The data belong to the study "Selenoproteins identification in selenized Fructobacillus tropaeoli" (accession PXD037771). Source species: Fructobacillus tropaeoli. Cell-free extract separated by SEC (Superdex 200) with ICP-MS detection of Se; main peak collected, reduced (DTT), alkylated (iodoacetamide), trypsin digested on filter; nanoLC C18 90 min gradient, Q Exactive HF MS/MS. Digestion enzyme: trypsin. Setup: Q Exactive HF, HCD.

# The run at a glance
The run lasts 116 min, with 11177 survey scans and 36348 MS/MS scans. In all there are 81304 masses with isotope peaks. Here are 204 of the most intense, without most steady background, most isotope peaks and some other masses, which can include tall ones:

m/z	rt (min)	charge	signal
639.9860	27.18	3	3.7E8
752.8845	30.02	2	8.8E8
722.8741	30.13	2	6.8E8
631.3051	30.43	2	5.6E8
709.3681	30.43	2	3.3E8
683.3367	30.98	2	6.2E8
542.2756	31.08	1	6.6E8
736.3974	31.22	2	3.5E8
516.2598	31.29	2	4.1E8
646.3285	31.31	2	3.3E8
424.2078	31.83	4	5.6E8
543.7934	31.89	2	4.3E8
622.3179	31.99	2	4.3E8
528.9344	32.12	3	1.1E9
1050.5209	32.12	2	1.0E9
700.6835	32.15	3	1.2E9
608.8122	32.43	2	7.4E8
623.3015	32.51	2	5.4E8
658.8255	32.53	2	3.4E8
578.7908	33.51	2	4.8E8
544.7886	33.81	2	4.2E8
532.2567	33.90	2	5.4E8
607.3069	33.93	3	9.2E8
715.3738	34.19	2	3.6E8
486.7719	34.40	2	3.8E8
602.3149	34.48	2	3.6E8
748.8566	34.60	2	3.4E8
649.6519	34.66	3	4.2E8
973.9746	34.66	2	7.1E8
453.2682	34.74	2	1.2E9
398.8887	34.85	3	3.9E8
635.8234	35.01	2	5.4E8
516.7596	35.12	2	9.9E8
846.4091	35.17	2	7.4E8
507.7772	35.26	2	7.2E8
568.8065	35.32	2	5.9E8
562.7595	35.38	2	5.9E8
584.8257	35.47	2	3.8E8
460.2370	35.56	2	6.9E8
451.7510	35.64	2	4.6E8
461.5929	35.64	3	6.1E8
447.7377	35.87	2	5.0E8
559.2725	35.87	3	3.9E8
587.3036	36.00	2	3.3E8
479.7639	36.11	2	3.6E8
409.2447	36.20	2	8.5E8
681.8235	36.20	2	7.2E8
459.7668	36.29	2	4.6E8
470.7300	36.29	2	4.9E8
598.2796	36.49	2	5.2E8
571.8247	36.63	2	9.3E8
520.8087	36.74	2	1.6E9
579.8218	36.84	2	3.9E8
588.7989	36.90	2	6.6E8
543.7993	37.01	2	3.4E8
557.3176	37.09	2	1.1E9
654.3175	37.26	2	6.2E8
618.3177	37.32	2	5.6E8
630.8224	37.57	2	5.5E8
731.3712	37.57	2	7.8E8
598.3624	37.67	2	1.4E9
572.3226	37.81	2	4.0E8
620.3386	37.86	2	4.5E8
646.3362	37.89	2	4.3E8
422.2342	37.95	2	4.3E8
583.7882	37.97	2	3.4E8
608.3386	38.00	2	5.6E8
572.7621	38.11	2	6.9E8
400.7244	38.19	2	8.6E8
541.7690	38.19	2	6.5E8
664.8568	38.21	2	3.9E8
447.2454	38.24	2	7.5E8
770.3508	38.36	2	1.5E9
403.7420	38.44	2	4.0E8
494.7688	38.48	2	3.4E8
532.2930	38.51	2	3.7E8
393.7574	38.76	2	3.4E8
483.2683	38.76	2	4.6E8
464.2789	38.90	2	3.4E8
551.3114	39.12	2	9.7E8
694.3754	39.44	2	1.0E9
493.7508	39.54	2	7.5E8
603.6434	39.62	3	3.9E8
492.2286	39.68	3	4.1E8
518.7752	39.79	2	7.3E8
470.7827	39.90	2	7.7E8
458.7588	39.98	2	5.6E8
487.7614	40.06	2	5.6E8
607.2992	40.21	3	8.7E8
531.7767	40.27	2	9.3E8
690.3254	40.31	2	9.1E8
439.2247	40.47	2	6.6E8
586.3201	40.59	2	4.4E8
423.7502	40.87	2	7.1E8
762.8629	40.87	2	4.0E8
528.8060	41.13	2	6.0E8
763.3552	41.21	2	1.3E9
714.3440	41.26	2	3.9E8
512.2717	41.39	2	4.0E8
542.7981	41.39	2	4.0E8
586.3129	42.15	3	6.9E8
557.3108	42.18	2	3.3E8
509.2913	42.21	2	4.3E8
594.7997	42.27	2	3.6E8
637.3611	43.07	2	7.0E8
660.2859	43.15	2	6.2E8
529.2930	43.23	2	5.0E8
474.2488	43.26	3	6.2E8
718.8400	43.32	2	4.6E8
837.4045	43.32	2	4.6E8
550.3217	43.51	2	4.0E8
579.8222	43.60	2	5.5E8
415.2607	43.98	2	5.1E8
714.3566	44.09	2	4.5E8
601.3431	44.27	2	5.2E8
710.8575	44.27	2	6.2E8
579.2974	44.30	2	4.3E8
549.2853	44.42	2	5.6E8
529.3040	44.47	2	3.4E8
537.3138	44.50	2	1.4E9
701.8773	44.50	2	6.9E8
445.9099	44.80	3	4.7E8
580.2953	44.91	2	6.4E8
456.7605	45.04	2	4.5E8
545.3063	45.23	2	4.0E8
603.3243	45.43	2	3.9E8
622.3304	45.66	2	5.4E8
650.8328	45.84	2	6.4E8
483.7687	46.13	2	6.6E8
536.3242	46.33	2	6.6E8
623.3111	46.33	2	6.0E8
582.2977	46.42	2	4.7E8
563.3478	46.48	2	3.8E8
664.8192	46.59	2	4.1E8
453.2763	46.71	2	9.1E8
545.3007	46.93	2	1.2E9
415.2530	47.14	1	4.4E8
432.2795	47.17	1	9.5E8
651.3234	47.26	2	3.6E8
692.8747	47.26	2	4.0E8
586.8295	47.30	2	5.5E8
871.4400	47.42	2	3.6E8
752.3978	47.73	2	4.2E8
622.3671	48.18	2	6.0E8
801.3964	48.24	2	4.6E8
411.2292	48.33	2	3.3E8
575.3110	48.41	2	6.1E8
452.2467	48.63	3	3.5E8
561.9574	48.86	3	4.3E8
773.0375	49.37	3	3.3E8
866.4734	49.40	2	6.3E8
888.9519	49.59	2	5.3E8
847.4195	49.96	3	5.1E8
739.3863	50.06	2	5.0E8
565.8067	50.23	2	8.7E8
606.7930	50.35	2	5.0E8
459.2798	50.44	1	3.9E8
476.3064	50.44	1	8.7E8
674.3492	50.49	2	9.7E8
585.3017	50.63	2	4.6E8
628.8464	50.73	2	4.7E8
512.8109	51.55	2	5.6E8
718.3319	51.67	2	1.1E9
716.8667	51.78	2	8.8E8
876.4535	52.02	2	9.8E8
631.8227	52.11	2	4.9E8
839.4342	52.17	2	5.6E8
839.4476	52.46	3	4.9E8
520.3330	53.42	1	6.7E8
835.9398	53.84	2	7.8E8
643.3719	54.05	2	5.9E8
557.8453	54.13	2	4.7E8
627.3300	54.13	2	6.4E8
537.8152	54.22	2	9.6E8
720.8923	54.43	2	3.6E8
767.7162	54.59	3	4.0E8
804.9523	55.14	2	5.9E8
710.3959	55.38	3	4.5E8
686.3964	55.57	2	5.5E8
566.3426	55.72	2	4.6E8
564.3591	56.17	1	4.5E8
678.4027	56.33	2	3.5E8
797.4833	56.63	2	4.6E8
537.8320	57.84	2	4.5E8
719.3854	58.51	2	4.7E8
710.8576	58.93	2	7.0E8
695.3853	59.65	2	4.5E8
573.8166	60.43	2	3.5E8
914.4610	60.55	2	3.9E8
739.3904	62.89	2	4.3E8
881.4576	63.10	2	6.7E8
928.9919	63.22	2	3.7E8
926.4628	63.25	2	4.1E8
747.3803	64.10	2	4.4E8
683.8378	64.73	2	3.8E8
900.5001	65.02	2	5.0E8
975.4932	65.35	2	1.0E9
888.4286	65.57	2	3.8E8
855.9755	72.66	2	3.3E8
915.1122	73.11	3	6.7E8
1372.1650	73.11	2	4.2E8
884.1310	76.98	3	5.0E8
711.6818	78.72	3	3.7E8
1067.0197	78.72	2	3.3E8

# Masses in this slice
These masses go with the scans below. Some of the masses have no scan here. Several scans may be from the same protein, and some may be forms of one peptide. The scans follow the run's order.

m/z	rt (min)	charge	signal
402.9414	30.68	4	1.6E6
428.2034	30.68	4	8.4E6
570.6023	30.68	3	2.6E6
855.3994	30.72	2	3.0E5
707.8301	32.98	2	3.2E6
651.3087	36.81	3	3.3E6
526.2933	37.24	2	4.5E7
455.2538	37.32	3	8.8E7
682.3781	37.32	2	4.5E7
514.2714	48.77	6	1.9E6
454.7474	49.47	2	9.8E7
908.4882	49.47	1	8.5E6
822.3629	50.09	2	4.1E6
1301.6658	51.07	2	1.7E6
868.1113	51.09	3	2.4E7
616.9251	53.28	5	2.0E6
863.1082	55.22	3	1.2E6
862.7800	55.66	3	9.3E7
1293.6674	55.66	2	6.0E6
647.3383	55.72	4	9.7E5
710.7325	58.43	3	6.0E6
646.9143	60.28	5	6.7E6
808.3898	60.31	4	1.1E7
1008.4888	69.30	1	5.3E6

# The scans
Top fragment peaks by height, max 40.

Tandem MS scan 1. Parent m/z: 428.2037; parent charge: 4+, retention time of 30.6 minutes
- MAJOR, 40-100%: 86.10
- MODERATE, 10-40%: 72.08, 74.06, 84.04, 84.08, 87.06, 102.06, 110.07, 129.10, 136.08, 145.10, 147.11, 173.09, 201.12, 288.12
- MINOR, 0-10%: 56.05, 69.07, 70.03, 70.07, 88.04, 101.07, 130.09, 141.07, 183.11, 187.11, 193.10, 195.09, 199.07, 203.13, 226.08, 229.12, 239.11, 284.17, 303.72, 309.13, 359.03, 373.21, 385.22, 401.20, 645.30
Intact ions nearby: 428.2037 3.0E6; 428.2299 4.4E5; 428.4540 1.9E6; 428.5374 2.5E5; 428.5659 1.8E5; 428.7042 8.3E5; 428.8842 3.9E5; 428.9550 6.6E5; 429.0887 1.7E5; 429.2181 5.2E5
Candidate: TADINELNGHMETHK (0.99)
Fragment ions: y1 = 147.11, y1^2 = 74.06, y2 = 284.17, y3 = 385.22, y5 = 645.30, b2 = 173.09, b3 = 288.12, b4 = 401.20, y1-H2O = 129.10, y1-NH3 = 130.09, a2 = 145.10, a4 = 373.21, internal GH = 195.09, internal DI-CO = 201.12, internal DI = 229.12, internal TH = 239.11, internal NGH = 309.13, immonium E-H2O = 84.04, immonium K-NH3 = 84.08, immonium L/I = 86.10, immonium N = 87.06, immonium D = 88.04, immonium E = 102.06, immonium H = 110.07

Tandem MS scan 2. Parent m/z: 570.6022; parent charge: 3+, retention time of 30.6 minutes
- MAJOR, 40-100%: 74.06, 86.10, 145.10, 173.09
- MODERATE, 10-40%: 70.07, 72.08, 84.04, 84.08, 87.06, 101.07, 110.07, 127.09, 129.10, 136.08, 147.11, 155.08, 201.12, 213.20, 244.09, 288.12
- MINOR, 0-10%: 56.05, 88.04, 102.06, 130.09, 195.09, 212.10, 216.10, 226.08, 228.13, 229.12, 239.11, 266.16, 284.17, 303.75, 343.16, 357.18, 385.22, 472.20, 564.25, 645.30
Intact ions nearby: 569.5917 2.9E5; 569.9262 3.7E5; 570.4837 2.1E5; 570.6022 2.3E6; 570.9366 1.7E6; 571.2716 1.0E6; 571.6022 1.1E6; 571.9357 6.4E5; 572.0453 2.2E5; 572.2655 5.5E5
Same neutral mass as scan 1, at another charge and at about the same time. Recurring here: that scan's b2, b3, y1, y1^2, y2, y3 and y5.
Candidate: TADINELNGHMETHK (0.80)
Fragment ions: y1 = 147.11, y1^2 = 74.06, y2 = 284.17, y3 = 385.22, y5 = 645.30, b2 = 173.09, b3 = 288.12, y1-H2O = 129.10, y1-NH3 = 130.09, y2-H2O = 266.16, b2-H2O = 155.08, a2 = 145.10, internal GH = 195.09, internal DI-CO = 201.12, internal NE-CO = 216.10, internal NE-H2O = 226.08, internal IN = 228.13, internal DI = 229.12, internal TH = 239.11, internal NE = 244.09, internal DIN = 343.16, internal INE = 357.18, internal DINE = 472.20, immonium E-H2O = 84.04, immonium K-NH3 = 84.08, immonium L/I = 86.10, immonium N = 87.06, immonium D = 88.04, immonium E = 102.06, immonium H = 110.07

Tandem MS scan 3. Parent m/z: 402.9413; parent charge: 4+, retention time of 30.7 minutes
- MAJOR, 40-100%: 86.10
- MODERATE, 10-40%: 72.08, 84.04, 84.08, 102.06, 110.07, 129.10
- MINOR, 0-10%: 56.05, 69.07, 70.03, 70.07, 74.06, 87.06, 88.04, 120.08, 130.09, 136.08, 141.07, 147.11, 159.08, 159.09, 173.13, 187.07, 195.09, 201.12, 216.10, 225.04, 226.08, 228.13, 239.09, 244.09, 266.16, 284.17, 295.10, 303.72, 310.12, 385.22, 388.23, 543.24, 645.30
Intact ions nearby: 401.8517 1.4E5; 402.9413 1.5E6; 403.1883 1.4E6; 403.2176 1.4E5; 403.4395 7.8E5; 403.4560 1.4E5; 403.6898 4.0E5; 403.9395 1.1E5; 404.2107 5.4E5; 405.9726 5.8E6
Compared with scan 1, the neutral mass is about 101.05 Da lighter. The two peak together, so the shorter may have broken off the longer in the ion source. Recurring here: that scan's y1, y1^2, y2, y3 and y5. Moved by the same mass: scan 1's b3 to 187.07 (b2 here).
Candidate: ADINELNGHMETHK (0.90)
Fragment ions: y1 = 147.11, y1^2 = 74.06, y2 = 284.17, y3 = 385.22, y5 = 645.30, b2 = 187.07, b5 = 543.24, y1-H2O = 129.10, y1-NH3 = 130.09, y2-H2O = 266.16, a2 = 159.08, internal GH = 195.09, internal NE-CO = 216.10, internal NE-H2O = 226.08, internal IN = 228.13, internal NE = 244.09, immonium E-H2O = 84.04, immonium K-NH3 = 84.08, immonium L/I = 86.10, immonium N = 87.06, immonium D = 88.04, immonium E = 102.06, immonium H = 110.07

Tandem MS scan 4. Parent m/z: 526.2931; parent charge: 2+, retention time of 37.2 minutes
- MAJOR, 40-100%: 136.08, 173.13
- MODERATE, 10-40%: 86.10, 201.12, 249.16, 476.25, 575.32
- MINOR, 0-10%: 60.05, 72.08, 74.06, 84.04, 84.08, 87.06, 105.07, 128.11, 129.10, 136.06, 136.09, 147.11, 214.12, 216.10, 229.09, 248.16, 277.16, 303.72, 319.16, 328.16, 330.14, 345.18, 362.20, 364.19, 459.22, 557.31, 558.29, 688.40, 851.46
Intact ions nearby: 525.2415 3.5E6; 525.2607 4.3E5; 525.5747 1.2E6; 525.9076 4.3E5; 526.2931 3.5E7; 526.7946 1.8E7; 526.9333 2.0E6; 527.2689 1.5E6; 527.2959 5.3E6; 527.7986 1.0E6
Candidate: none found

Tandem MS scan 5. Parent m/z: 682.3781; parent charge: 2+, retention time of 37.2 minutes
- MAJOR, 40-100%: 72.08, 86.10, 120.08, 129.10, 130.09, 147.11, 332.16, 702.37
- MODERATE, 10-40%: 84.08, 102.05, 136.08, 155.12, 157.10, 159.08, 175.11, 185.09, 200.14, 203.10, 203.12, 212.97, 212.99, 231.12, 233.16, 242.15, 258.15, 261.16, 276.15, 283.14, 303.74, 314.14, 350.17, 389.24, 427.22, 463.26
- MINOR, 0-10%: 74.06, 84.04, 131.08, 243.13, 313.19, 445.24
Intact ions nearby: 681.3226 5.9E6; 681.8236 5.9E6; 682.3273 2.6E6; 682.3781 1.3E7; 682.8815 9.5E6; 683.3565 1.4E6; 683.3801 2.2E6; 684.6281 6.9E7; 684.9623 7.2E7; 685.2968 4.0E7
Candidate: TTFLAKPSEIEK (0.99)
Fragment ions: y1 = 147.11, y2 = 276.15, y3 = 389.24, y6 = 702.37, b2 = 203.10, b3 = 350.17, b4 = 463.26, y1-H2O = 129.10, y1-NH3 = 130.09, y2-H2O = 258.15, b2-H2O = 185.09, b3-H2O = 332.16, b4-H2O = 445.24, a1 = 74.06, a2 = 175.11, internal AK = 200.14, internal FL-CO = 233.16, internal EI = 243.13, internal FL = 261.16, internal KPS = 313.19, internal PSE = 314.14, internal PSEI = 427.22, immonium E-H2O = 84.04, immonium K-NH3 = 84.08, immonium L/I = 86.10, immonium E = 102.05, immonium F = 120.08

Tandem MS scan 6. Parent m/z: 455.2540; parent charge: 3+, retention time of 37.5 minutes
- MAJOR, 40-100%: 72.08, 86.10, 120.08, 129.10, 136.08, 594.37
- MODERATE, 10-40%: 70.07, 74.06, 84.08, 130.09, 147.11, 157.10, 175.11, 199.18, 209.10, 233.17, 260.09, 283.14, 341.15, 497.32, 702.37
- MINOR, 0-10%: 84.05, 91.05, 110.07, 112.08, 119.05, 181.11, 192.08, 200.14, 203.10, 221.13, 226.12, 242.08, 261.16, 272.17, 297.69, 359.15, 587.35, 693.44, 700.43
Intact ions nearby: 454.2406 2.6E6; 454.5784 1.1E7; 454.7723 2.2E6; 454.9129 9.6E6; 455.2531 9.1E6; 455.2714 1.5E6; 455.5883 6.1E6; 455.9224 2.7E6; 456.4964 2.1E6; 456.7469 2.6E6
The same neutral mass as scan 5, in a different charge state and at about the same time. Shared peaks include that scan's b2, y1 and y6.
Candidate: TTFLAKPSEIEK (0.90)
Fragment ions: y1 = 147.11, y1^2 = 74.06, y6 = 702.37, b2 = 203.10, y1-H2O = 129.10, y1-NH3 = 130.09, a2 = 175.11, immonium P = 70.07, immonium E-H2O = 84.05, immonium K-NH3 = 84.08, immonium L/I = 86.10, immonium F = 120.08

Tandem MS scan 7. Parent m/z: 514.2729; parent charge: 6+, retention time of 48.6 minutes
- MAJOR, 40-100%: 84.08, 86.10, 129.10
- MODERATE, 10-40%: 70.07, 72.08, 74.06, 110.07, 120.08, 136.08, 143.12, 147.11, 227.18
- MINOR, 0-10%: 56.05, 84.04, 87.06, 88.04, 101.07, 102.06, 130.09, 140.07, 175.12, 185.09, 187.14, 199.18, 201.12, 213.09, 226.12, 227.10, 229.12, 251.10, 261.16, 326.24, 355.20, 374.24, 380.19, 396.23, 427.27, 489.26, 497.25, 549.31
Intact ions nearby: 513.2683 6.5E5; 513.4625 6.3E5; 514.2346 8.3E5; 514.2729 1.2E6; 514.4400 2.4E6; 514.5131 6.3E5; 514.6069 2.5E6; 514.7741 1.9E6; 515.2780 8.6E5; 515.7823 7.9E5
Candidate: KQGLNLHVYAGADHNHAAQKPEVLDINK (0.60)
Fragment ions: y1 = 147.11, y1^2 = 74.06, y2 = 261.16, y3 = 374.24, y4 = 489.26, b4 = 427.27, b7^2 = 396.23, y1-H2O = 129.10, y1-NH3 = 130.09, b2-H2O^2 = 120.08, internal EV-CO = 201.12, internal PE = 227.10, internal EV = 229.12, internal KPE = 355.20, immonium P = 70.07, immonium V = 72.08, immonium E-H2O = 84.04, immonium K-NH3 = 84.08, immonium L/I = 86.10, immonium N = 87.06, immonium D = 88.04, immonium Q = 101.07, immonium E = 102.06, immonium H = 110.07, immonium Y = 136.08

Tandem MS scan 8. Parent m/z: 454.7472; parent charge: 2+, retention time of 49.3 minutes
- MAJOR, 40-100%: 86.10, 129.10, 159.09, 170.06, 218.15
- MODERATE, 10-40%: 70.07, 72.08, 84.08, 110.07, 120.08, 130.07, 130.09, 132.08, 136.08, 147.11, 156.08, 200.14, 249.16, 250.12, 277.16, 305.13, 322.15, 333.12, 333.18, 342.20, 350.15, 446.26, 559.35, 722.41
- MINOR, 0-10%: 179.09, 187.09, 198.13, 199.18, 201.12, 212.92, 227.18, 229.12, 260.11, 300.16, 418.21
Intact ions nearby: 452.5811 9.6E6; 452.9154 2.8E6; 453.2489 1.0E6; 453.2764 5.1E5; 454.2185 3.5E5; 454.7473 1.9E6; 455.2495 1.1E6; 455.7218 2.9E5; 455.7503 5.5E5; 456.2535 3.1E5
Candidate: WYIIDAK (0.99)
Fragment ions: y1 = 147.11, y2 = 218.15, y3 = 333.18, y4 = 446.26, y5 = 559.35, y6 = 722.41, b2 = 350.15, y1-H2O = 129.10, y1-NH3 = 130.09, y2-H2O = 200.14, y2-NH3 = 201.12, a2 = 322.15, internal II-CO = 199.18, internal II = 227.18, internal ID = 229.12, internal IDA = 300.16, internal IID = 342.20, immonium K-NH3 = 84.08, immonium L/I = 86.10, immonium Y = 136.08, immonium W = 159.09

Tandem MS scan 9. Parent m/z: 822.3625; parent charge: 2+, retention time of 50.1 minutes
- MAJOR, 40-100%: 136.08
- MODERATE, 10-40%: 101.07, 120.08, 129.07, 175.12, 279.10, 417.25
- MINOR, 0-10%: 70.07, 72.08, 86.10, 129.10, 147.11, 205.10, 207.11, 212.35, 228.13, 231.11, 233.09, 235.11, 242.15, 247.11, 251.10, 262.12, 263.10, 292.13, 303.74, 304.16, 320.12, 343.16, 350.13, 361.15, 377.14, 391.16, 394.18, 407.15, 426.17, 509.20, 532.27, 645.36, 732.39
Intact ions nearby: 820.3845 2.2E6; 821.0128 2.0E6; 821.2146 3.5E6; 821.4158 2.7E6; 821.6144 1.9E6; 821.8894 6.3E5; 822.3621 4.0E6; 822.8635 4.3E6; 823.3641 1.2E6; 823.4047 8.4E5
Candidate: GAYDFNDESLDIER (0.99)
Fragment ions: y1 = 175.12, y2 = 304.16, y3 = 417.25, y4 = 532.27, y5 = 645.36, y6 = 732.39, b2 = 129.07, b3 = 292.13, b4 = 407.15, a2 = 101.07, internal AY-CO = 207.11, internal AY = 235.11, internal YD-CO = 251.10, internal FN = 262.12, internal DF = 263.10, internal YD = 279.10, internal AYD = 350.13, internal DFN = 377.14, internal YDF = 426.17, immonium L/I = 86.10, immonium F = 120.08, immonium Y = 136.08

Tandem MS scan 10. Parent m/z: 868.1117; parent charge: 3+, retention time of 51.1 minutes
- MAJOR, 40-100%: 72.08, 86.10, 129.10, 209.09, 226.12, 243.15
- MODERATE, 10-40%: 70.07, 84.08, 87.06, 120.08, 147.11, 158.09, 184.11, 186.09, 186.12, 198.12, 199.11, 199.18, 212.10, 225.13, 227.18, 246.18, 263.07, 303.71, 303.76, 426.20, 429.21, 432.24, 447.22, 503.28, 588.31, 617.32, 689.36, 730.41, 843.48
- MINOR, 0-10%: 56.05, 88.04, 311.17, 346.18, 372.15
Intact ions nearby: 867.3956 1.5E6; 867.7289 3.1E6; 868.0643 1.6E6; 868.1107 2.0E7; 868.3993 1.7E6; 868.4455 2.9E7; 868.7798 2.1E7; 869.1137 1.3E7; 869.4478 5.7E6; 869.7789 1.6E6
Candidate: NKPTFTPNVDM(ox)GDNVIIINAGEVK (0.90)
Fragment ions: y1 = 147.11, y2 = 246.18, y4 = 432.24, y5 = 503.28, y6 = 617.32, y7 = 730.41, y8 = 843.48, b2 = 243.15, b5 = 588.31, b6 = 689.36, y1-H2O = 129.10, b2-H2O = 225.13, b2-NH3 = 226.12, a1 = 87.06, internal NA-CO = 158.09, internal PN-CO = 184.11, internal NA = 186.09, internal PT = 199.11, internal II-CO = 199.18, internal PN = 212.10, internal II = 227.18, internal DM(ox) = 263.07, internal PNV = 311.17, internal PTF = 346.18, internal NAGE = 372.15, internal PNVD = 426.20, internal PTFT = 447.22, immonium P = 70.07, immonium V = 72.08, immonium K-NH3 = 84.08, immonium L/I = 86.10, immonium D = 88.04, immonium F = 120.08

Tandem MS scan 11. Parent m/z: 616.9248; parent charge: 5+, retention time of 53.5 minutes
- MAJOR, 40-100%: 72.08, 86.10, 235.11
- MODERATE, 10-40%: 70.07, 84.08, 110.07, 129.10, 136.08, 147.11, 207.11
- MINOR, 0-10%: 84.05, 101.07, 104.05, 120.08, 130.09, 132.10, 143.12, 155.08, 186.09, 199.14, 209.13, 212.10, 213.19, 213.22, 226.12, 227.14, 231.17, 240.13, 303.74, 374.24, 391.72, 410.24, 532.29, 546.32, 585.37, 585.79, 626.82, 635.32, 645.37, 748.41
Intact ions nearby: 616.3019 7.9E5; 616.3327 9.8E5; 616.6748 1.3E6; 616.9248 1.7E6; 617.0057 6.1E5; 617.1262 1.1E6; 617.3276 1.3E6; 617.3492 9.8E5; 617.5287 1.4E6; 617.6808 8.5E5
Candidate: KQGLNLHVYAGADHNHAAQKPEVLDINK (0.60)
Fragment ions: y1 = 147.11, y3 = 374.24, y1-H2O = 129.10, y1-NH3 = 130.09, b2-NH3 = 240.13, b2-H2O^2 = 120.08, b4-NH3 = 410.24, internal QG = 186.09, internal YA-CO = 207.11, internal YA = 235.11, immonium P = 70.07, immonium V = 72.08, immonium E-H2O = 84.05, immonium K-NH3 = 84.08, immonium L/I = 86.10, immonium Q = 101.07, immonium H = 110.07, immonium Y = 136.08

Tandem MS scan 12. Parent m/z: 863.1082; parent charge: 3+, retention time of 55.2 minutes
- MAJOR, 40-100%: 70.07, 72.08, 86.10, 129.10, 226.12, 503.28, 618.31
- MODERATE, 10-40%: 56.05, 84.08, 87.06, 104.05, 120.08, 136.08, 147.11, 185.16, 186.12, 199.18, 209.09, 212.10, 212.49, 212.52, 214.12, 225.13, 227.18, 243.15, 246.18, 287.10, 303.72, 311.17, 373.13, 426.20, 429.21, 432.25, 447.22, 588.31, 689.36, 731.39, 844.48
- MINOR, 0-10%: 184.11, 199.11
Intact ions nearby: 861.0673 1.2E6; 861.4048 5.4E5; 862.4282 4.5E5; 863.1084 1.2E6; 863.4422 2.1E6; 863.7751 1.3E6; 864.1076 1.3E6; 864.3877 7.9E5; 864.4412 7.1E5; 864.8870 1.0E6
Compared with scan 10, this peptide measures about 15.01 Da lighter. Shared peaks include scan 10's b2, b5, b6, y1, y2, y4 and y5.
Candidate: NKPTFTPNVDMGDNVIIIN(deam)AGEVK (0.90)
Fragment ions: y1 = 147.11, y2 = 246.18, y4 = 432.25, y5 = 503.28, y6 = 618.31, y7 = 731.39, y8 = 844.48, b2 = 243.15, b5 = 588.31, b6 = 689.36, y1-H2O = 129.10, b2-H2O = 225.13, b2-NH3 = 226.12, a1 = 87.06, internal PN-CO = 184.11, internal NV-CO = 186.12, internal PT = 199.11, internal II-CO = 199.18, internal PN = 212.10, internal NV = 214.12, internal II = 227.18, internal GDN = 287.10, internal PNV = 311.17, internal N(deam)AGE = 373.13, internal PNVD = 426.20, internal PTFT = 447.22, immonium P = 70.07, immonium V = 72.08, immonium K-NH3 = 84.08, immonium L/I = 86.10, immonium M = 104.05, immonium F = 120.08

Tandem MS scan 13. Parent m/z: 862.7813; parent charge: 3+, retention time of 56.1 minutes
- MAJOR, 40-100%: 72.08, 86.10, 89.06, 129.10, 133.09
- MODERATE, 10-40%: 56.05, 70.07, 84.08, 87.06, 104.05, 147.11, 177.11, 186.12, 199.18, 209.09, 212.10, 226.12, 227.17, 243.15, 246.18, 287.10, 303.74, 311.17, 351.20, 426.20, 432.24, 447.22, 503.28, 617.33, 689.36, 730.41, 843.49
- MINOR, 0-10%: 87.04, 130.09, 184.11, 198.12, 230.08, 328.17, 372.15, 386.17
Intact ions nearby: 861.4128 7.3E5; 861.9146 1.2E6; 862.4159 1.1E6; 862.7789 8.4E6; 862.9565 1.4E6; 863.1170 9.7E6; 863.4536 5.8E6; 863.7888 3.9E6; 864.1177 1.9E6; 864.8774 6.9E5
Compared with scan 12, the neutral mass is about 0.98 Da lighter. Recurring here: that scan's b2, b6, y1, y2, y4 and y5. Shifted by that mass: that scan's y6 to 617.33, y7 to 730.41, y8 to 843.49.
Candidate: NKPTFTPNVDMGDNVIIINAGEVK (0.90)
Fragment ions: y1 = 147.11, y2 = 246.18, y4 = 432.24, y5 = 503.28, y6 = 617.33, y7 = 730.41, y8 = 843.49, b2 = 243.15, b6 = 689.36, y1-H2O = 129.10, y1-NH3 = 130.09, b2-NH3 = 226.12, a1 = 87.06, internal PN-CO = 184.11, internal II-CO = 199.18, internal PN = 212.10, internal II = 227.17, internal DN = 230.08, internal GDN = 287.10, internal PNV = 311.17, internal NAGE = 372.15, internal GDNV = 386.17, internal PNVD = 426.20, internal PTFT = 447.22, immonium P = 70.07, immonium V = 72.08, immonium K-NH3 = 84.08, immonium L/I = 86.10, immonium M = 104.05

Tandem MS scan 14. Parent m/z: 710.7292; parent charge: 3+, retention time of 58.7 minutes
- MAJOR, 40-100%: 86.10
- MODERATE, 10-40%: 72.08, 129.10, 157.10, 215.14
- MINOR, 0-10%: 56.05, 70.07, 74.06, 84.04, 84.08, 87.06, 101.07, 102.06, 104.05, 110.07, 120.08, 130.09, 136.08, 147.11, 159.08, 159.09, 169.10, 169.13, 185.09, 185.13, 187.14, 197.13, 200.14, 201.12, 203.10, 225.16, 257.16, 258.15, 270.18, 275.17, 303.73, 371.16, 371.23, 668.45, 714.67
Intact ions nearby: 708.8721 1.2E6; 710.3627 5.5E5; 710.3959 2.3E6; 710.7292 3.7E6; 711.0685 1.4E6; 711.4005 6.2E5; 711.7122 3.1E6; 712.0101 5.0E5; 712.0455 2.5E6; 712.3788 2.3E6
Candidate: TILQNDRPNKNIFSITQK (0.40); GVLTTGTEVEIVGLKDEIQK at M+1 (0.20)
More than one peptide fits the precursor and some of the fragments.
Fragment ions, assuming the first: y1 = 147.11, y1^2 = 74.06, y2 = 275.17, b2 = 215.14, y1-H2O = 129.10, y1-NH3 = 130.09, y2-H2O = 257.16, y2-NH3 = 258.15, b2-H2O = 197.13, a2 = 187.14, internal SI = 201.12, immonium P = 70.07, immonium Q-NH3 = 84.04, immonium K-NH3 = 84.08, immonium L/I = 86.10, immonium N = 87.06, immonium Q = 101.07, immonium F = 120.08

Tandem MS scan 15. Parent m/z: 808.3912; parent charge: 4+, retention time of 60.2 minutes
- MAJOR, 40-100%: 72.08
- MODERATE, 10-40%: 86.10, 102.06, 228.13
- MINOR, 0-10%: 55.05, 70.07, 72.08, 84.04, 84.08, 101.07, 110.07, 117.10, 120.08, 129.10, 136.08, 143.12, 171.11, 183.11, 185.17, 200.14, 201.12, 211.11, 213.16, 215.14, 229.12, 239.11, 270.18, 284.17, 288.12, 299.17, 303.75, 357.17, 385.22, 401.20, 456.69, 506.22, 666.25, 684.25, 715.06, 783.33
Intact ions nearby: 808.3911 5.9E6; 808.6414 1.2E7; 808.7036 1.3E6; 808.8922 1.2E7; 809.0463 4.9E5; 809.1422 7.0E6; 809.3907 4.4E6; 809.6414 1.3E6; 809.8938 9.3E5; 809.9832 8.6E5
Candidate: HEGDTGSVEVQVAVLTADINELNGHMETHK (0.60)
Fragment ions: y2 = 284.17, y3 = 385.22, b7 = 684.25, b8 = 783.33, b9^2 = 456.69, b10^2 = 506.22, y1-H2O = 129.10, b7-H2O = 666.25, a2 = 239.11, internal VA-CO = 143.12, internal VA = 171.11, internal VL-CO = 185.17, internal VQ-CO = 200.14, internal VE-CO = 201.12, internal VE-H2O = 211.11, internal VL = 213.16, internal LT = 215.14, internal VQ = 228.13, internal VE = 229.12, internal VAV = 270.18, internal TAD = 288.12, internal QVA = 299.17, internal EVQ = 357.17, internal LTAD = 401.20, immonium V = 72.08, immonium E-H2O = 84.04, immonium K-NH3 = 84.08, immonium L/I = 86.10, immonium Q = 101.07, immonium E = 102.06, immonium H = 110.07

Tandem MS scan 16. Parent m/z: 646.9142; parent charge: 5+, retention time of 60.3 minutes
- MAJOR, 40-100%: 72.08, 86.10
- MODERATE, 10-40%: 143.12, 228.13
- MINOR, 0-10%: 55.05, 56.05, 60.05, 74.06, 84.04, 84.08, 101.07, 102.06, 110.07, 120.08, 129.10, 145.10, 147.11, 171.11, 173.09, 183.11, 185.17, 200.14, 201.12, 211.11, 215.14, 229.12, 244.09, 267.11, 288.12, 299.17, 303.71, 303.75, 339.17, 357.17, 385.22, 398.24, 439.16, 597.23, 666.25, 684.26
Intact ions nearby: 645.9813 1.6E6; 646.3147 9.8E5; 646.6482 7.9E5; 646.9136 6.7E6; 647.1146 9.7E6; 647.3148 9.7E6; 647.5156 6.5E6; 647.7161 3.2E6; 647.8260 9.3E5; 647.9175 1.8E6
Relative to scan 1, the neutral mass is about 1520.75 Da heavier. Shared peaks include scan 1's y1, y1^2 and y3.
Candidate: HEGDTGSVEVQVAVLTADINELNGHMETHK (0.60)
Fragment ions: y1 = 147.11, y1^2 = 74.06, y3 = 385.22, b2 = 267.11, b4 = 439.16, b6 = 597.23, b7 = 684.26, y1-H2O = 129.10, b7-H2O = 666.25, internal VA-CO = 143.12, internal TA-CO = 145.10, internal VA = 171.11, internal TA = 173.09, internal VQ-CO = 200.14, internal VE-CO = 201.12, internal VE-H2O = 211.11, internal LT = 215.14, internal VQ = 228.13, internal VE = 229.12, internal NE = 244.09, internal TAD = 288.12, internal QVA = 299.17, internal EVQ-H2O = 339.17, internal EVQ = 357.17, internal VQVA = 398.24, immonium S = 60.05, immonium V = 72.08, immonium E-H2O = 84.04, immonium K-NH3 = 84.08, immonium L/I = 86.10, immonium Q = 101.07, immonium E = 102.06, immonium H = 110.07

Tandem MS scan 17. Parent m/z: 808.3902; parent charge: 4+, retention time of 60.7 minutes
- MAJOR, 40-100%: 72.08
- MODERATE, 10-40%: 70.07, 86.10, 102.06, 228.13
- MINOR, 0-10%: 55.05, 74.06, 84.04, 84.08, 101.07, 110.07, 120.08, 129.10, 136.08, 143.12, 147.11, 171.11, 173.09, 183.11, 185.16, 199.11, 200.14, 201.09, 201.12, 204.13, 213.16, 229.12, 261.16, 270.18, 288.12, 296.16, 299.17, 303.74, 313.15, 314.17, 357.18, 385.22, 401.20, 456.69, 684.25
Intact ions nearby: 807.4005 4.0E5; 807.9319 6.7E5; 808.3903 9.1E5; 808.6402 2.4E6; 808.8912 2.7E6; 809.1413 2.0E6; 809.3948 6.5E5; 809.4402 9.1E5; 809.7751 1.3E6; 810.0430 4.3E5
Against scan 1, the neutral mass is about 1520.75 Da heavier. Shared peaks include scan 1's y1, y1^2 and y3.
Candidate: HEGDTGSVEVQVAVLTADINELNGHMETHK (0.60)
Fragment ions: y1 = 147.11, y1^2 = 74.06, y3 = 385.22, b7 = 684.25, b9^2 = 456.69, y1-H2O = 129.10, internal VA-CO = 143.12, internal VA = 171.11, internal TA = 173.09, internal VL-CO = 185.16, internal VQ-CO = 200.14, internal VE-CO = 201.12, internal VL = 213.16, internal VQ = 228.13, internal VE = 229.12, internal VAV = 270.18, internal TAD = 288.12, internal QVA = 299.17, internal EVQ = 357.18, internal LTAD = 401.20, immonium V = 72.08, immonium E-H2O = 84.04, immonium K-NH3 = 84.08, immonium L/I = 86.10, immonium Q = 101.07, immonium E = 102.06, immonium H = 110.07

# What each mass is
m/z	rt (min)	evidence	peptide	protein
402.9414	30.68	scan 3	ADINELNGHMETHK	rpsO
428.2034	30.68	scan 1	TADINELNGHMETHK	rpsO
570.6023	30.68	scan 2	TADINELNGHMETHK (uncertain)	rpsO, if the peptide is right
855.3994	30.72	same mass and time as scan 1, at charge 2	TADINELNGHMETHK	rpsO
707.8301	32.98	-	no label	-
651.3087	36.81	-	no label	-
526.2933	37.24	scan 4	no label	-
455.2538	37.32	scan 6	TTFLAKPSEIEK	rplM
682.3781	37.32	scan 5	TTFLAKPSEIEK	rplM
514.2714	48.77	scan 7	KQGLNLHVYAGADHNHAAQKPEVLDINK (uncertain)	rplM, if the peptide is right
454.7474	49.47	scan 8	WYIIDAK	rplM
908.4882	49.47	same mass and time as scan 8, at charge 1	WYIIDAK	rplM
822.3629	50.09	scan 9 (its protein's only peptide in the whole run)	GAYDFNDESLDIER	Integral membrane protein (A0A3F3H6W7) (rests on one peptide)
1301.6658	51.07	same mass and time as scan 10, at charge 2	NKPTFTPNVDM(ox)GDNVIIINAGEVK	rplM
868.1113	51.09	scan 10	NKPTFTPNVDM(ox)GDNVIIINAGEVK	rplM
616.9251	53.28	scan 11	KQGLNLHVYAGADHNHAAQKPEVLDINK (uncertain)	rplM, if the peptide is right
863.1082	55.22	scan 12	NKPTFTPNVDMGDNVIIIN(deam)AGEVK	rplM
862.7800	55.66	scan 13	NKPTFTPNVDMGDNVIIINAGEVK	rplM
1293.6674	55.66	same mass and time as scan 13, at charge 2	NKPTFTPNVDMGDNVIIINAGEVK	rplM
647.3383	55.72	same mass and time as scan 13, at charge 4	NKPTFTPNVDMGDNVIIINAGEVK	rplM
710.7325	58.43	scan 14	TILQNDRPNKNIFSITQK (only a guess)	PadR family (PadR) (A0A3F3H8A2), if the peptide is right
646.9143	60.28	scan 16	HEGDTGSVEVQVAVLTADINELNGHMETHK (uncertain)	rpsO, if the peptide is right
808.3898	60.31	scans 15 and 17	HEGDTGSVEVQVAVLTADINELNGHMETHK (uncertain)	rpsO, if the peptide is right
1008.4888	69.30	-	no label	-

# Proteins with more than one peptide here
- Scans 1 and 3: 2 peptides of Small ribosomal subunit protein uS15 (rpsO, A0A3F3H094). These scans cover residues 33-47 of its 89 residues. Scans 2, 15, 16 and 17 may belong here too.
- Scans 5, 6, 8, 10, 12 and 13: 3 peptides of Large ribosomal subunit protein uL13 (rplM, A0A3F3H1N0). These scans cover residues 3-14, 16-22 and 41-64 of its 147 residues. Scans 7 and 11 may belong here too.